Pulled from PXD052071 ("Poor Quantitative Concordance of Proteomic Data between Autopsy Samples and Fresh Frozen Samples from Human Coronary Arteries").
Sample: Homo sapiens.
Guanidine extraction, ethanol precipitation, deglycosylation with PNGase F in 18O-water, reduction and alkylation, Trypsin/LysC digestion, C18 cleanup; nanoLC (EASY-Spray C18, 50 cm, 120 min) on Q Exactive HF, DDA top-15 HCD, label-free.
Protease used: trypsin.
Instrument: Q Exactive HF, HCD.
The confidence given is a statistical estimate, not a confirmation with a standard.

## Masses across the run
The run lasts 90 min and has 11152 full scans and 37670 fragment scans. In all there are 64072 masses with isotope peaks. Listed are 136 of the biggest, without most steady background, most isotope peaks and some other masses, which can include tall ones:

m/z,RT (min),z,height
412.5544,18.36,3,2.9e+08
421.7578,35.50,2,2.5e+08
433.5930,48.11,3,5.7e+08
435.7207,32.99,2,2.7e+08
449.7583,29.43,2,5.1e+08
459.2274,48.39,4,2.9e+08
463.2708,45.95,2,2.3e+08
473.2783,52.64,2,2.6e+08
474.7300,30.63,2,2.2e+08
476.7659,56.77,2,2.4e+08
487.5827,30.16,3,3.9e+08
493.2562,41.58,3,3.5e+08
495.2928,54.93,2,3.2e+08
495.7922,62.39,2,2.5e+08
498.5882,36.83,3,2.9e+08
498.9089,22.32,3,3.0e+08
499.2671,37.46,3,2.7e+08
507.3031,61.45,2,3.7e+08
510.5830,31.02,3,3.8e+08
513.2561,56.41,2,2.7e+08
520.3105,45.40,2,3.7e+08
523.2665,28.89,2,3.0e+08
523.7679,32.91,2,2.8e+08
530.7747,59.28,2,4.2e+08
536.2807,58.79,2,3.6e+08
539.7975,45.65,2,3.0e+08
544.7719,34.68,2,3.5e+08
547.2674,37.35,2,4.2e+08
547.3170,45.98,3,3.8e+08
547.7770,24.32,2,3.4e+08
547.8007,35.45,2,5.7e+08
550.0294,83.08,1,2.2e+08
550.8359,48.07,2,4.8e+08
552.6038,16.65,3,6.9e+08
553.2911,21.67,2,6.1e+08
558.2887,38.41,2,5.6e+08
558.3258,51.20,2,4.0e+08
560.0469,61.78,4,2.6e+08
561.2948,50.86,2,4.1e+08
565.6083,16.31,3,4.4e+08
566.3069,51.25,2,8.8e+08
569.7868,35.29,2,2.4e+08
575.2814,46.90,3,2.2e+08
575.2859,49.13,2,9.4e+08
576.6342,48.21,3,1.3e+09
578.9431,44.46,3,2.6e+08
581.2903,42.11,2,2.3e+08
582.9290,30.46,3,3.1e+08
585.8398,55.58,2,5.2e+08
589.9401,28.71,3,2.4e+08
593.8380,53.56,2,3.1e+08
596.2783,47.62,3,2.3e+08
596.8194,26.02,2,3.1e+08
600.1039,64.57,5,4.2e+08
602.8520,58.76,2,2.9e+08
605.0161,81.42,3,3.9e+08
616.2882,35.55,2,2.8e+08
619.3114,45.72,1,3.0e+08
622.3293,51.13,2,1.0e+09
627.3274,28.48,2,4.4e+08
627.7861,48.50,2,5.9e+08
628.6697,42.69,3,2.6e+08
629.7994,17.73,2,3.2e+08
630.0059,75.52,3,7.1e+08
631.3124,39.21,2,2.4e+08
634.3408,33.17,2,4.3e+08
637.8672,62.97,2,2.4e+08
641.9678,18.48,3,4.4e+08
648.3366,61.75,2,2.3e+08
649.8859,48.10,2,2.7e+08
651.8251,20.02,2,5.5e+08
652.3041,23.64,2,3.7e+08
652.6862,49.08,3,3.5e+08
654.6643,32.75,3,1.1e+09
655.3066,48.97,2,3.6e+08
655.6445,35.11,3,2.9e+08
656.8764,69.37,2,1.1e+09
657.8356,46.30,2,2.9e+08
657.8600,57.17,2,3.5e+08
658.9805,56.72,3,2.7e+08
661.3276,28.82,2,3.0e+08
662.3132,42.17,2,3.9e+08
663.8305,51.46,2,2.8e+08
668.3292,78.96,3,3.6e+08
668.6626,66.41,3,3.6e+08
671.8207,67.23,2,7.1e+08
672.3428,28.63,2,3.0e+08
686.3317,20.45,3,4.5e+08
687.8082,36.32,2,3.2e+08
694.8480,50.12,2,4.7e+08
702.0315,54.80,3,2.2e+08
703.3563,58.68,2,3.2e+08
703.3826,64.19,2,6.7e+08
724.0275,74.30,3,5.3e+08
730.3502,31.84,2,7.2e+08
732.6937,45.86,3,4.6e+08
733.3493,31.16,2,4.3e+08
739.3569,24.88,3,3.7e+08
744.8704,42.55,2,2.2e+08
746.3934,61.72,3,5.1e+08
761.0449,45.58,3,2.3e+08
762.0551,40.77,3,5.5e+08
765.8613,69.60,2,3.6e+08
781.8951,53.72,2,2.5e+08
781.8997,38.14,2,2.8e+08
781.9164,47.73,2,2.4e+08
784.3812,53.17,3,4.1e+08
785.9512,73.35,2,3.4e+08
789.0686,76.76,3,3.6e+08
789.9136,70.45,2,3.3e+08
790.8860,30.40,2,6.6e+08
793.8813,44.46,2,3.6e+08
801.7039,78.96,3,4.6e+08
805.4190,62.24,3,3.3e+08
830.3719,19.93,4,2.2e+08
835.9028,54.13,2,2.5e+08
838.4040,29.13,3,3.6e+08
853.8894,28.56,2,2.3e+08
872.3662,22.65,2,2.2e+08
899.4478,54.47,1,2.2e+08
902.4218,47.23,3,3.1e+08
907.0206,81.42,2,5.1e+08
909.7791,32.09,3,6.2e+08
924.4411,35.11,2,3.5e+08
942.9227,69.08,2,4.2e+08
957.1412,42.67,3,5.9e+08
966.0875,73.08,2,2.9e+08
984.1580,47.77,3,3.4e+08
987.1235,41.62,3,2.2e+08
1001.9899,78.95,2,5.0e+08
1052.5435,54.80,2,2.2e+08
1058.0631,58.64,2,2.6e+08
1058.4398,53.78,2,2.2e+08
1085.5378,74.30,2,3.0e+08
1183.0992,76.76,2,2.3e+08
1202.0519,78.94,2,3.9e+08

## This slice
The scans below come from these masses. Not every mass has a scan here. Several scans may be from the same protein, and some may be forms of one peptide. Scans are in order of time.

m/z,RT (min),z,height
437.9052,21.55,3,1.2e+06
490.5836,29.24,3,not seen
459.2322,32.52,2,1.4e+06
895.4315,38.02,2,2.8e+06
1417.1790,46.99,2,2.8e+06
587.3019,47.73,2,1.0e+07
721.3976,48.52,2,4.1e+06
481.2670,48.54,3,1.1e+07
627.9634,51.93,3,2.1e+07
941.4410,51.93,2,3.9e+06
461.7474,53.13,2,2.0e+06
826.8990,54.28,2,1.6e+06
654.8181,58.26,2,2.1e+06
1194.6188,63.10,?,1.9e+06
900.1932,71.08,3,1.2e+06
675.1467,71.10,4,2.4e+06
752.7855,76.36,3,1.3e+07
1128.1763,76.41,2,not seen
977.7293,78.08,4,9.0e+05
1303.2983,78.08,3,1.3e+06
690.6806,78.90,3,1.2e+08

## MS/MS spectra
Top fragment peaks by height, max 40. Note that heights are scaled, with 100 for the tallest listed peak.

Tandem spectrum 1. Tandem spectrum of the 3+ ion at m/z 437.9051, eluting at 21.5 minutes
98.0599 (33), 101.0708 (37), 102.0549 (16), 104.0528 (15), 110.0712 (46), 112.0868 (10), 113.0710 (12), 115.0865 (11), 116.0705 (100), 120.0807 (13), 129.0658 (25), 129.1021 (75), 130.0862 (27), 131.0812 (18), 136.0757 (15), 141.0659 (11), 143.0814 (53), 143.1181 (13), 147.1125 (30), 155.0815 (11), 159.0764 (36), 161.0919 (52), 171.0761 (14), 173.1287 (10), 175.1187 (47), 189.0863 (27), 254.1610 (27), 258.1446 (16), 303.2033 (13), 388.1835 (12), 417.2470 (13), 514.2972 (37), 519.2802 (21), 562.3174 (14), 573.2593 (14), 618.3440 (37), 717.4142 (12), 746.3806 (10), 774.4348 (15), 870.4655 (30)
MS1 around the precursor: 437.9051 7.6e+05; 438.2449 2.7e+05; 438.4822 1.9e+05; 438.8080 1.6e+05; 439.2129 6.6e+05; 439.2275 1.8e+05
Suggested sequence: STPRPTGTPLER, probable, 90%
Protein: Target of Nesh-SH3 (ABI3BP, Q7Z7G0)
Annotated peaks: a2 = 161.0919 | y1 = 175.1187 | y4 = 514.2972 | y8 = 870.4655 | b2 = 189.0863 | a3 = 258.1446 | imm(E) = 102.0549 | b2-H2O = 171.0761 | y10++ = 562.3174 | y3 = 417.2470 | imm(R-NH3) = 112.0868

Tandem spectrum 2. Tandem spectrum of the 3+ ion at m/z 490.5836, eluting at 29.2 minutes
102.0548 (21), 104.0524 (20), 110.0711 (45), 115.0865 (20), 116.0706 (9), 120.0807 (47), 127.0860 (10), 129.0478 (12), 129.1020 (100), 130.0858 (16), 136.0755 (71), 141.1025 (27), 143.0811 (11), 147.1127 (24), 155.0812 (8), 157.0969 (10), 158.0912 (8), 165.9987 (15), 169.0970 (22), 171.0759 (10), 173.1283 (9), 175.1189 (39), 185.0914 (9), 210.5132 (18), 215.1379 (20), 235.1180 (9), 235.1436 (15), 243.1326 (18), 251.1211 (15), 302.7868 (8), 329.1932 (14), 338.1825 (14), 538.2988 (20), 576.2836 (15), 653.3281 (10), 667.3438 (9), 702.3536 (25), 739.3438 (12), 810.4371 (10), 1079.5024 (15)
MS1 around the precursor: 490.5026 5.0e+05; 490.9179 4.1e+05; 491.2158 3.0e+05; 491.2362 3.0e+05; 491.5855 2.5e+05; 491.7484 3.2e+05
Suggested sequence: VYKPSAGNN[+0.9840]SLYR, probable, 85%
Protein: Beta-2-glycoprotein 1 (APOH, P02749)
Annotated peaks: imm(Y) = 136.0755 | y1 = 175.1189 | y4 = 538.2988 | a2 = 235.1436 | y10 = 1079.5024 | y2 = 338.1825 | y5 = 653.3281 | y1-NH3 = 158.0912

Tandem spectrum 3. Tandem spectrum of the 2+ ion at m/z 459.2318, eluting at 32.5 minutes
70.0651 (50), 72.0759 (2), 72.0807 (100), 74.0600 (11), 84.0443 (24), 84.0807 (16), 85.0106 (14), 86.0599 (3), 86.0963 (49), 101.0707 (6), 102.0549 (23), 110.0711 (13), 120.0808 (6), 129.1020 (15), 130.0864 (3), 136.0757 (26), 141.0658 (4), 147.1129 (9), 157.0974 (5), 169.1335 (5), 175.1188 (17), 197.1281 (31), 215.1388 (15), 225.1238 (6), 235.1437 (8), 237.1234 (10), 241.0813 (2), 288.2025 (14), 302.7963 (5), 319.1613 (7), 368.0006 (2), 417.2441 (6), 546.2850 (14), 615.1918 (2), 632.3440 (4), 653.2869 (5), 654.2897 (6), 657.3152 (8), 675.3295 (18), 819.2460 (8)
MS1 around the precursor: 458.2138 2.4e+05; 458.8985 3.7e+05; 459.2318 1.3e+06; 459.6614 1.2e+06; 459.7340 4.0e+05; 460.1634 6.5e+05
Suggested sequence: ELEEELR, probable, 95%
Protein: C-Jun-amino-terminal kinase-interacting protein 4 (SPAG9, O60271)
Annotated peaks: imm(L/I) = 86.0963 | imm(E-H2O) = 84.0443 | a1 = 102.0549 | y5 = 675.3295 | y1 = 175.1188 | a2 = 215.1388 | y2 = 288.2025 | y4 = 546.2850 | y5-H2O = 657.3152 | y3 = 417.2441 | b2-H2O = 225.1238

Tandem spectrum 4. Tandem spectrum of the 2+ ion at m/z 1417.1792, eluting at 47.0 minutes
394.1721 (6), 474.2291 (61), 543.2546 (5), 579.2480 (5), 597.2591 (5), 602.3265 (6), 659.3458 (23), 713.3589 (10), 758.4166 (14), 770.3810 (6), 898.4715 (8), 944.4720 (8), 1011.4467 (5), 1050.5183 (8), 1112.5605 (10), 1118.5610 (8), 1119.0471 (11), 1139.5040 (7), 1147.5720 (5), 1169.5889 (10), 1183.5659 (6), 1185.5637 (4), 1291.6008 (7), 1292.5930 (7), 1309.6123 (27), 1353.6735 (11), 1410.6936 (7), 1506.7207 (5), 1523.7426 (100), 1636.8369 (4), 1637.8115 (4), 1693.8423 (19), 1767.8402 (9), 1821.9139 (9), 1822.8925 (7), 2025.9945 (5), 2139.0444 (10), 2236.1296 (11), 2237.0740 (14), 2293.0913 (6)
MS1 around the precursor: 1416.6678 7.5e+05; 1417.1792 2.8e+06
Suggested sequence: GPPGPVGPPGSNGPVGEPGPEGPAGNDGTPGR selected as M+2, unlikely, 25%; alternatively VFNFSTSHIFETRVAGRMVADMC[+57.0215]R selected as M+2, unlikely, 25%
The evidence is split between these peptides.
Protein: Collagen alpha-2(V) chain (COL5A2, P05997), if the peptide is right
Annotated peaks for the first candidate: b8 = 659.3458

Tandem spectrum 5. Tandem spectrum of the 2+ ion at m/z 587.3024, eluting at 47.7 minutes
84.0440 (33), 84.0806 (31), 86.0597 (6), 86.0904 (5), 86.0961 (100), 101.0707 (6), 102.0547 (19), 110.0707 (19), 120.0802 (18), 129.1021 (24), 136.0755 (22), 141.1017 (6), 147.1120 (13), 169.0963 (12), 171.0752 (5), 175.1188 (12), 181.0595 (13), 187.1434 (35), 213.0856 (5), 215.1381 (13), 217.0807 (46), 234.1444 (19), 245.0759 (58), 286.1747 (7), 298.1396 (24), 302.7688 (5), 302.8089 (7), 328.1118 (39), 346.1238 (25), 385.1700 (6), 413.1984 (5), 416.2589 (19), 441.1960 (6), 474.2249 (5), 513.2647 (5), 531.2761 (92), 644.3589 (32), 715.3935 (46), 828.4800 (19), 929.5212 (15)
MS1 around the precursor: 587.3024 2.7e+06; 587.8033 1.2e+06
Suggested sequence: N[+0.9840]ETLALPAESK, confident, 98%
Protein: Target of Nesh-SH3 (ABI3BP, Q7Z7G0)
Annotated peaks: imm(L/I) = 86.0961 | y5 = 531.2761 | b2 = 245.0759 | a2 = 217.0807 | y7 = 715.3935 | b3-H2O = 328.1118 | internal-TL-CO = 187.1434 | imm(E-H2O) = 84.0440 | y6 = 644.3589 | imm(K-NH3) = 84.0806 | b3 = 346.1238 | internal-PAE = 298.1396 | y1-H2O = 129.1021 | y8 = 828.4800 | imm(E) = 102.0547 | y2 = 234.1444 | y9 = 929.5212 | y1 = 147.1120 | internal-TL = 215.1381 | internal-PA = 169.0963 | internal-TLA = 286.1747 | internal-PAES = 385.1700 | b4-H2O = 441.1960 | internal-PA-CO = 141.1017 | y5-H2O = 513.2647

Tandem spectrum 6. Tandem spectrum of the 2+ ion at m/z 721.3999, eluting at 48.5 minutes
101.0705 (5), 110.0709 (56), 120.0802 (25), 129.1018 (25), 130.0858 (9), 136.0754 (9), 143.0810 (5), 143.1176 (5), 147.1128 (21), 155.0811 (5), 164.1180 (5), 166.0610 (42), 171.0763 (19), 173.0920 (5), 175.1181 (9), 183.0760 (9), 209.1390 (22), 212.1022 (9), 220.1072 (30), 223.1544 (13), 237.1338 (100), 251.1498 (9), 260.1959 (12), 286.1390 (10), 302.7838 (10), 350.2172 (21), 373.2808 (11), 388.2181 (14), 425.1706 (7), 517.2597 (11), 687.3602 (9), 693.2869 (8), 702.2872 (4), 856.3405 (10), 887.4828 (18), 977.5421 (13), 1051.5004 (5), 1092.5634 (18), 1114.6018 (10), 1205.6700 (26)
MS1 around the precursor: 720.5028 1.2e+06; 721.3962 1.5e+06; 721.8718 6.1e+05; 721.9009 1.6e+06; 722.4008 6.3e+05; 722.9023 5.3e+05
Suggested sequence: VHIN[+0.9840]TTSDSILLK, confident, 98%
Protein: Target of Nesh-SH3 (ABI3BP, Q7Z7G0)
Annotated peaks: b2 = 237.1338 | imm(H) = 110.0709 | y11 = 1205.6700 | y1-H2O = 129.1018 | a2 = 209.1390 | b3 = 350.2172 | y1 = 147.1128 | y10 = 1092.5634 | internal-HI-CO = 223.1544 | y9 = 977.5421 | y2 = 260.1959 | y3 = 373.2808 | internal-HI = 251.1498 | y1-NH3 = 130.0858 | b10-H2O = 1051.5004

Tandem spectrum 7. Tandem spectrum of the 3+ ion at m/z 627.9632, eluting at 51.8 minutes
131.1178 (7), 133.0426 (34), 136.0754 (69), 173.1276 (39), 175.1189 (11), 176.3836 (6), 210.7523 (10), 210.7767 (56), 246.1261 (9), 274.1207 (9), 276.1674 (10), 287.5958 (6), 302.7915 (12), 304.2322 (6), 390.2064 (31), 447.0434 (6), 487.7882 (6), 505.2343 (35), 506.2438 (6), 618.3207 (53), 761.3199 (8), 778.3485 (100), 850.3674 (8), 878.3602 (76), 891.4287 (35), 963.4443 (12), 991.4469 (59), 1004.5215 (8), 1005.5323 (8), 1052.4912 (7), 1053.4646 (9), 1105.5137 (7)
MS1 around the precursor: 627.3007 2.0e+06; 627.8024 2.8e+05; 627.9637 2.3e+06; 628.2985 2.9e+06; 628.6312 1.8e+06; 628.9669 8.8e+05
Suggested sequence: ADRDQYELLC[+57.0215]LDNTR, confident, 99%
Protein: Serotransferrin (TF, P02787)
Annotated peaks: y6 = 778.3485 | b7 = 878.3602 | imm(Y) = 136.0754 | b8 = 991.4469 | y5 = 618.3207 | y4 = 505.2343 | y7 = 891.4287 | imm(C(cam)) = 133.0426 | y3 = 390.2064 | a8 = 963.4443 | y1 = 175.1189 | y2 = 276.1674 | internal-LC[+57.0215] = 274.1207 | internal-LC[+57.0215]-CO = 246.1261 | y8 iso1 = 1005.5323 | y8 = 1004.5215 | a7 = 850.3674 | y6-NH3 = 761.3199

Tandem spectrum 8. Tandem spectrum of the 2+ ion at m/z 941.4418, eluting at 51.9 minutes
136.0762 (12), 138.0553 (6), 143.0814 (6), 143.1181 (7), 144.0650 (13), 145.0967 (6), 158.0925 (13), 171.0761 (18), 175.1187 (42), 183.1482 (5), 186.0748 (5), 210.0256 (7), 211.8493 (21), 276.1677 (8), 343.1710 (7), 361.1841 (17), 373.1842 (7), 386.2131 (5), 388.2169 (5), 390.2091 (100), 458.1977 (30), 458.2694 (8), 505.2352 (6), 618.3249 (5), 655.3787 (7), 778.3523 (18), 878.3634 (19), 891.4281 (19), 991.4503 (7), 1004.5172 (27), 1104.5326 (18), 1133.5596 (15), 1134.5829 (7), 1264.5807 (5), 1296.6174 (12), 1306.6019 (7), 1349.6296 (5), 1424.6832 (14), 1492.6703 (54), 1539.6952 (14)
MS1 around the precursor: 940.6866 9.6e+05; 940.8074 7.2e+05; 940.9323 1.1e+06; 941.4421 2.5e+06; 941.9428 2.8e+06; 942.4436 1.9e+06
The same neutral mass as scan 7, at another charge and at about the same time. Recurring here: that scan's y1, y2, y3, y4, y5, y6, y7 and y8.
Suggested sequence: ADRDQYELLC[+57.0215]LDNTR, confident, 99%
Protein: Serotransferrin (TF, P02787)
Annotated peaks: y3 = 390.2091 | b12 = 1492.6703 | y1 = 175.1187 | b4 = 458.1977 | y8 = 1004.5172 | b7 = 878.3634 | y7 = 891.4281 | y6 = 778.3523 | b9 = 1104.5326 | y9 = 1133.5596 | y11 = 1424.6832 | y12 = 1539.6952 | y1-NH3 = 158.0925 | imm(Y) = 136.0762 | y10 = 1296.6174 | y2 = 276.1677 | b3 = 343.1710 | y3-NH3 = 373.1842 | b8 = 991.4503 | y4 = 505.2352 | y5 = 618.3249

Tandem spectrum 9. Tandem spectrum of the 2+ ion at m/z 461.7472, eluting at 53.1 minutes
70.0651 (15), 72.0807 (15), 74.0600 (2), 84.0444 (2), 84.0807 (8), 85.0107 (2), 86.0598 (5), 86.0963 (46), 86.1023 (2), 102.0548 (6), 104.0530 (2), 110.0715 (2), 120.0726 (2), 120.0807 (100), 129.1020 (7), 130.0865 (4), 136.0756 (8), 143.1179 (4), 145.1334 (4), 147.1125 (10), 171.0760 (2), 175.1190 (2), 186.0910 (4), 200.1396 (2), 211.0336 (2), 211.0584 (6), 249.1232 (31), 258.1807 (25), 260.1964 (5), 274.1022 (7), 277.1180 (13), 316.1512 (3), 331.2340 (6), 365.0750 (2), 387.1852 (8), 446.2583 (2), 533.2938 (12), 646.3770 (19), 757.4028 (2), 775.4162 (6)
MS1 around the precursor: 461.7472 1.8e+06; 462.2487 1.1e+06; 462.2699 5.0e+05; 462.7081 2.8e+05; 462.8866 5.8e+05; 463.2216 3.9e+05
Suggested sequence: FEISDALK, confident, 99%
Protein: Target of Nesh-SH3 (ABI3BP, Q7Z7G0)
Annotated peaks: imm(F) = 120.0807 | imm(L/I) = 86.0963 | a2 = 249.1232 | y6 = 646.3770 | b2 = 277.1180 | y5 = 533.2938 | y1 = 147.1125 | imm(K-NH3) = 84.0807 | internal-ISDA = 387.1852 | internal-SDA = 274.1022 | y1-H2O = 129.1020 | imm(E) = 102.0548 | y7 = 775.4162 | y3 = 331.2340 | y2 = 260.1964 | y1-NH3 = 130.0865 | internal-ISD = 316.1512 | y4 = 446.2583 | imm(E-H2O) = 84.0444 | y7-H2O = 757.4028

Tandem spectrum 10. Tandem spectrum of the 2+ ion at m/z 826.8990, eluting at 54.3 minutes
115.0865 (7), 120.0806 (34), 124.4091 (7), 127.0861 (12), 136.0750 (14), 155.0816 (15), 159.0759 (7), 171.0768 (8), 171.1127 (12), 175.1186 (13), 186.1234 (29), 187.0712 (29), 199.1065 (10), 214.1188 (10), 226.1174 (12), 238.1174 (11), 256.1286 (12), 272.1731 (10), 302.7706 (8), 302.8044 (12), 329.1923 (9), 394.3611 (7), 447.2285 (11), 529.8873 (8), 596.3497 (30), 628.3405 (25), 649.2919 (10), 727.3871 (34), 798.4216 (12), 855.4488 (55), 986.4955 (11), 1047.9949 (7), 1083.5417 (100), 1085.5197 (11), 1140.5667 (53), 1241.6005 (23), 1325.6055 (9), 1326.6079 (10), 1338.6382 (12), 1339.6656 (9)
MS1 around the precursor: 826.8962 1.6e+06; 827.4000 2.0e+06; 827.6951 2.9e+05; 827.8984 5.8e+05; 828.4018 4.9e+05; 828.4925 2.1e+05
Suggested sequence: GEAGPTGPMGAMGPLGPR, confident, 99%
Protein: Collagen alpha-2(V) chain (COL5A2, P05997)
Annotated peaks: y11 = 1083.5417 | y9 = 855.4488 | y12 = 1140.5667 | y7 = 727.3871 | y6 = 596.3497 | b2 = 187.0712 | y13 = 1241.6005 | internal-GP = 155.0816 | y1 = 175.1186 | internal-GP-CO = 127.0861 | internal-LG = 171.1127 | internal-GPT = 256.1286 | y8 = 798.4216 | internal-AGP = 226.1174 | internal-GPT-H2O = 238.1174 | y10 = 986.4955 | y2 = 272.1731 | internal-PT = 199.1065 | b8-H2O = 649.2919 | y3 = 329.1923 | a2 = 159.0759

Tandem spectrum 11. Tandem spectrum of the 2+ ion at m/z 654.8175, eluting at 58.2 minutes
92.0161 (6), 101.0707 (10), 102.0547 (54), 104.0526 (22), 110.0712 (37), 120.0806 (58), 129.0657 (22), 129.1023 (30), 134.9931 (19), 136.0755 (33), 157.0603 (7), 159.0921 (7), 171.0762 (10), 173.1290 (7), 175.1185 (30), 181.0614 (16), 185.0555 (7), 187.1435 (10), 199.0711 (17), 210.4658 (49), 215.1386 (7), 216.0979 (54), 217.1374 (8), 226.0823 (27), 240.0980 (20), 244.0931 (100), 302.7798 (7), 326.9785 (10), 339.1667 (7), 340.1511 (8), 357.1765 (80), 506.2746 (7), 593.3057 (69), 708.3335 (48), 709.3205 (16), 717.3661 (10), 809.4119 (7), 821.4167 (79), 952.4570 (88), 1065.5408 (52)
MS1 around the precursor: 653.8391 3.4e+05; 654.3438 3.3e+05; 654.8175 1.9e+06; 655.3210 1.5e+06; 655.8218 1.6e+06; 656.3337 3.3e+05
Suggested sequence: NELMLN[+0.9840]SSLMR, confident, 99%
Protein: Agrin (AGRN, O00468)
Annotated peaks: b2 = 244.0931 | y8 = 952.4570 | b3 = 357.1765 | y7 = 821.4167 | y5 = 593.3057 | a2 = 216.0979 | imm(E) = 102.0547 | y9 = 1065.5408 | y6 = 708.3335 | y1 = 175.1185 | b2-H2O = 226.0823 | imm(M) = 104.0526 | b3-NH3 = 340.1511 | y4 = 506.2746 | b3-H2O = 339.1667

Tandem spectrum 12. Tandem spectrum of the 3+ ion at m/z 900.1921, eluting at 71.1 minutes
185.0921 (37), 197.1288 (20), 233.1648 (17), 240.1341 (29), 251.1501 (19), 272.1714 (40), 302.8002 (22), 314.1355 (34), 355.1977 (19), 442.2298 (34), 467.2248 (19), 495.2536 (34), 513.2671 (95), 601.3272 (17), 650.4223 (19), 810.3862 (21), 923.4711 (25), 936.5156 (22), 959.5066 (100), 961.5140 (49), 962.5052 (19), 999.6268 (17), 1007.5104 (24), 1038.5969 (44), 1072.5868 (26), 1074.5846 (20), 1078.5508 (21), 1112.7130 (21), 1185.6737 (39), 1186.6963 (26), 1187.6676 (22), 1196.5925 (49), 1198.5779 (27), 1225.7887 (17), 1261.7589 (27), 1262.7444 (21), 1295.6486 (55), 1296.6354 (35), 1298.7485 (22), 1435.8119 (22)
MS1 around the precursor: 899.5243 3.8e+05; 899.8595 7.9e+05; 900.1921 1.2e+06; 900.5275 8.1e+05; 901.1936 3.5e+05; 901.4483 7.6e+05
Suggested sequence: SPEKAPLGGVILVHLIIPGLN[+0.9840]ETTVK selected as M+2, unlikely, 35%
Protein: Target of Nesh-SH3 (ABI3BP, Q7Z7G0), if the peptide is right
Annotated peaks: y9 = 959.5066 | b5 = 513.2671 | y11 = 1185.6737 | b2 = 185.0921 | b3 = 314.1355 | b5-H2O = 495.2536 | b4 = 442.2298 | b13 = 1261.7589 | y10 = 1072.5868 | y13 = 1435.8119 | b10 = 936.5156 | y12 = 1298.7485 | internal-PEK = 355.1977 | internal-HL = 251.1501

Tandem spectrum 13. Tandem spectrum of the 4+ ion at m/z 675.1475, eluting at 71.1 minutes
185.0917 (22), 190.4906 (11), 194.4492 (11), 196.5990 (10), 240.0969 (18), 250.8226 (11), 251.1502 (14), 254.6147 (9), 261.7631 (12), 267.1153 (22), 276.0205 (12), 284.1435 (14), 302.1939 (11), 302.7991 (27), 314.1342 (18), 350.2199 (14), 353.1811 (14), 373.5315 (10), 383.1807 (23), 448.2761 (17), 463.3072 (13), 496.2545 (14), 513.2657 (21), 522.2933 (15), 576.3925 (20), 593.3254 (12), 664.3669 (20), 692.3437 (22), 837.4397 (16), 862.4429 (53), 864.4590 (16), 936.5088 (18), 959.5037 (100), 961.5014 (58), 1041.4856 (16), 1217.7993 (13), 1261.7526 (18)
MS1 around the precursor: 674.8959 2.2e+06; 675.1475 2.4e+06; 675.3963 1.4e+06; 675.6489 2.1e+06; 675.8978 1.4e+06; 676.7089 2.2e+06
Suggested sequence: SPEKAPLGGVILVHLIIPGLN[+0.9840]ETTVK selected as M+1, likely, 80%
Protein: Target of Nesh-SH3 (ABI3BP, Q7Z7G0), if the peptide is right
Annotated peaks: y9 = 959.5037 | y8 = 862.4429 | b2 = 185.0917 | y6 = 692.3437 | b5 = 513.2657 | b10 = 936.5088 | b3 = 314.1342 | b13 = 1261.7526 | y4 = 448.2761 | b9 = 837.4397 | internal-LVH = 350.2199 | internal-HL = 251.1502

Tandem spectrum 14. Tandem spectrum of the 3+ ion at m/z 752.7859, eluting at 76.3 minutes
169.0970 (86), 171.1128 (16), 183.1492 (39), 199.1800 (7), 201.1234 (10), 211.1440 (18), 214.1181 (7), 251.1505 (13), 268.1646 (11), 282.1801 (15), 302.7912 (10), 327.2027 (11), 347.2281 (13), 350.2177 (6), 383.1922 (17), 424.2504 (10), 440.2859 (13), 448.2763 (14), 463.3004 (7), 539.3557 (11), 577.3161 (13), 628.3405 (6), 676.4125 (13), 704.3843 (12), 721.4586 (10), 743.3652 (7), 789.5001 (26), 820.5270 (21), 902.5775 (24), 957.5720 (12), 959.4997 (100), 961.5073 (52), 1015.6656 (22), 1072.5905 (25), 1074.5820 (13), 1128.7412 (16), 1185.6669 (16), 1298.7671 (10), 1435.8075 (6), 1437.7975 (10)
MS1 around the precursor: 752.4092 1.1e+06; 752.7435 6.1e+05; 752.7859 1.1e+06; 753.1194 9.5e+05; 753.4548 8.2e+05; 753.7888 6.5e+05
Suggested sequence: APLGGVILVHLIIPGLN[+0.9840]ETTVK selected as M+1, probable, 90%
Protein: Target of Nesh-SH3 (ABI3BP, Q7Z7G0)
Annotated peaks: y9 = 959.4997 | b2 = 169.0970 | internal-PL-CO = 183.1492 | y10 = 1072.5905 | b9 = 820.5270 | internal-PL = 211.1440 | internal-PGLN[+0.9840] = 383.1922 | y11 = 1185.6669 | internal-LG = 171.1128 | b3 = 282.1801 | y4 = 448.2763 | internal-HL = 251.1505 | y5 = 577.3161 | y3 = 347.2281 | internal-PLG = 268.1646 | internal-LGGV = 327.2027 | internal-TV = 201.1234 | y12 = 1298.7671 | b8 = 721.4586 | internal-GGV = 214.1181 | internal-ILVH = 463.3004 | y13 = 1435.8075 | internal-LVH = 350.2177

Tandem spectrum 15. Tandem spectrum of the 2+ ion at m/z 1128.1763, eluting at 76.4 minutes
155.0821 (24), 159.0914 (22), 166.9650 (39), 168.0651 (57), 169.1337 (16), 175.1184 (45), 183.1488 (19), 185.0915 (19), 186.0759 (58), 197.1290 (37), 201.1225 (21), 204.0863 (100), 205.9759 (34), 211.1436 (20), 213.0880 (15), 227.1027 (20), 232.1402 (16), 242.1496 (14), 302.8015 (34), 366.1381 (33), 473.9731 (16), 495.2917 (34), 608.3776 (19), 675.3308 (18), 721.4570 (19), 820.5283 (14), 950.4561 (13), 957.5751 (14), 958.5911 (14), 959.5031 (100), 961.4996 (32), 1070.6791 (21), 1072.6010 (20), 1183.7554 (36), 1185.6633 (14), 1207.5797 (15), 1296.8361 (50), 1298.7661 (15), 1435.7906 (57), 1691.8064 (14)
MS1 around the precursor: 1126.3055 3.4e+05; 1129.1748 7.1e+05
Suggested sequence: APLGGVILVHLIIPGLN[+0.9840]ETTVK, likely, 65%
Protein: Target of Nesh-SH3 (ABI3BP, Q7Z7G0), if the peptide is right
Annotated peaks: y9 = 959.5031 | y13 = 1435.7906 | b13 = 1296.8361 | b12 = 1183.7554 | b6 = 495.2917 | b11 = 1070.6791 | y10 = 1072.6010 | b8 = 721.4570 | b7 = 608.3776 | y6-NH3 = 675.3308 | y12 = 1298.7661 | b10 = 957.5751 | y11 = 1185.6633 | b9 = 820.5283

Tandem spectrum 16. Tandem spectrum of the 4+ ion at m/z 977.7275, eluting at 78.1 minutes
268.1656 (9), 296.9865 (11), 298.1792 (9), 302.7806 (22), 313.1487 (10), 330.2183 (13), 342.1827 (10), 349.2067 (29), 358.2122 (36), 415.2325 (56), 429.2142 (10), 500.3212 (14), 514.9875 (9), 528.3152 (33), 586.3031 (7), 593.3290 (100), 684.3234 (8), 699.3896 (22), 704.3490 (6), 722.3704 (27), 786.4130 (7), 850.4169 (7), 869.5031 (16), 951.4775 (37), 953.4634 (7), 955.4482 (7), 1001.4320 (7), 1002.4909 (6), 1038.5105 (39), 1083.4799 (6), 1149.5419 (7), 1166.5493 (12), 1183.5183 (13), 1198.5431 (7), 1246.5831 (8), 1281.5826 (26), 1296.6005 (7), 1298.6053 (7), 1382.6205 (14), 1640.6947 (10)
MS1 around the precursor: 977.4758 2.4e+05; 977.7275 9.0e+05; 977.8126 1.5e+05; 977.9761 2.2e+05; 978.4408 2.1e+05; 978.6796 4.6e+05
Suggested sequence: GIPFIPMISPSPSQEELQTTLEETDQSTQEPFTTK selected as M+1, probable, 85%
Protein: Target of Nesh-SH3 (ABI3BP, Q7Z7G0)
Annotated peaks: y5 = 593.3290 | b4 = 415.2325 | y9 = 1038.5105 | y8 = 951.4775 | internal-IPF = 358.2122 | b5 = 528.3152 | y3 = 349.2067 | y6 = 722.3704 | y11 = 1281.5826 | internal-PFIPMI = 699.3896 | b8 = 869.5031 | a5 = 500.3212 | y12 = 1382.6205 | y10 = 1166.5493 | internal-PSQ = 313.1487 | internal-PMIS = 429.2142 | internal-IPM = 342.1827 | b3 = 268.1656 | y10-NH3 = 1149.5419 | y7 = 850.4169 | internal-PFIPM = 586.3031 | y6-H2O = 704.3490

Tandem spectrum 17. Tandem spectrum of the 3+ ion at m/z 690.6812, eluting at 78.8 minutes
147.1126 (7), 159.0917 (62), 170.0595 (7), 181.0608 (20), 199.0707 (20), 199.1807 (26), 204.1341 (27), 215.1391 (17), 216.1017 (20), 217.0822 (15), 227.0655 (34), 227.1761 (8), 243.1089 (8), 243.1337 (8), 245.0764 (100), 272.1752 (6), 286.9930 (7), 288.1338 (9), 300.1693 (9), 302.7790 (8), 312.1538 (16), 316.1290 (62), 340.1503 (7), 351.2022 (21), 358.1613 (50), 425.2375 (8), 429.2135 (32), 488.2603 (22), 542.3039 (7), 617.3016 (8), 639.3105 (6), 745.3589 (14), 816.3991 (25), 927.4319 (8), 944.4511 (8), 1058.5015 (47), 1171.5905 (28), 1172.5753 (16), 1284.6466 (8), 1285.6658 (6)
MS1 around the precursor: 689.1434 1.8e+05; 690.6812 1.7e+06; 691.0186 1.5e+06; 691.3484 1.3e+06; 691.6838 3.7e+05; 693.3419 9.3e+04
Suggested sequence: EDLIWELLNQAQEHFGK, confident, 99%
Protein: Serotransferrin (TF, P02787)
Annotated peaks: b2 = 245.0764 | imm(W) = 159.0917 | internal-WE = 316.1290 | b3 = 358.1613 | y9 = 1058.5015 | b2-H2O = 227.0655 | internal-IWE = 429.2135 | y10 = 1171.5905 | y2 = 204.1341 | internal-LI-CO = 199.1807 | y7 = 816.3991 | y4 = 488.2603 | y3 = 351.2022 | internal-EL-CO = 215.1391 | a2 = 217.0822 | y6 = 745.3589 | internal-IW = 300.1693 | internal-WE-CO = 288.1338 | y8 = 944.4511 | internal-EL = 243.1337 | y5 = 617.3016 | y8-NH3 = 927.4319 | internal-LI = 227.1761 | internal-NQ = 243.1089 | b3-H2O = 340.1503 | y1 = 147.1126 | b5-H2O = 639.3105 | internal-IW-CO = 272.1752

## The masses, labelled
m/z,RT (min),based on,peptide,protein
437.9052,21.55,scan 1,STPRPTGTPLER,ABI3BP
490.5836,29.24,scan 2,VYKPSAGNN[+0.9840]SLYR,APOH
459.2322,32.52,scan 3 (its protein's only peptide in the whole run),ELEEELR,SPAG9 (rests on one peptide)
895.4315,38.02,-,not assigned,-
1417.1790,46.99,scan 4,GPPGPVGPPGSNGPVGEPGPEGPAGNDGTPGR selected as M+2 (only a guess),"COL5A2, if the peptide is right"
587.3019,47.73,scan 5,N[+0.9840]ETLALPAESK,ABI3BP
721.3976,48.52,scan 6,VHIN[+0.9840]TTSDSILLK,ABI3BP
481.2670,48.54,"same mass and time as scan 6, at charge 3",VHIN[+0.9840]TTSDSILLK,ABI3BP
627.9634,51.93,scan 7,ADRDQYELLC[+57.0215]LDNTR,TF
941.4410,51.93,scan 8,ADRDQYELLC[+57.0215]LDNTR,TF
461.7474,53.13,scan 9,FEISDALK,ABI3BP
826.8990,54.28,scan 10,GEAGPTGPMGAMGPLGPR,COL5A2
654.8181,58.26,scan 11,NELMLN[+0.9840]SSLMR,AGRN
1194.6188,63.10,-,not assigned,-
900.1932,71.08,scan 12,SPEKAPLGGVILVHLIIPGLN[+0.9840]ETTVK selected as M+2 (only a guess),"ABI3BP, if the peptide is right"
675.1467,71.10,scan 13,SPEKAPLGGVILVHLIIPGLN[+0.9840]ETTVK selected as M+1 (uncertain),"ABI3BP, if the peptide is right"
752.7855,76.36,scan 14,APLGGVILVHLIIPGLN[+0.9840]ETTVK selected as M+1,ABI3BP
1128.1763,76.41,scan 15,APLGGVILVHLIIPGLN[+0.9840]ETTVK (uncertain),"ABI3BP, if the peptide is right"
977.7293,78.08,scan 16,GIPFIPMISPSPSQEELQTTLEETDQSTQEPFTTK selected as M+1,ABI3BP
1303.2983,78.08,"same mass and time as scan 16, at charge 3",GIPFIPMISPSPSQEELQTTLEETDQSTQEPFTTK selected as M+1,ABI3BP
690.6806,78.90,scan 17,EDLIWELLNQAQEHFGK,TF

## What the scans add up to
- Scans 1, 5, 6, 9, 14 and 16: 6 peptides of Target of Nesh-SH3 (ABI3BP, Q7Z7G0). These scans cover residues 34-46, 265-286, 293-300, 306-316, 602-636 and 741-752 of its 1068 residues. Scans 12, 13 and 15 may belong here too.
- Scans 7, 8 and 17: 2 peptides of Serotransferrin (TF, P02787). These scans cover residues 237-251 and 279-295 of its 698 residues.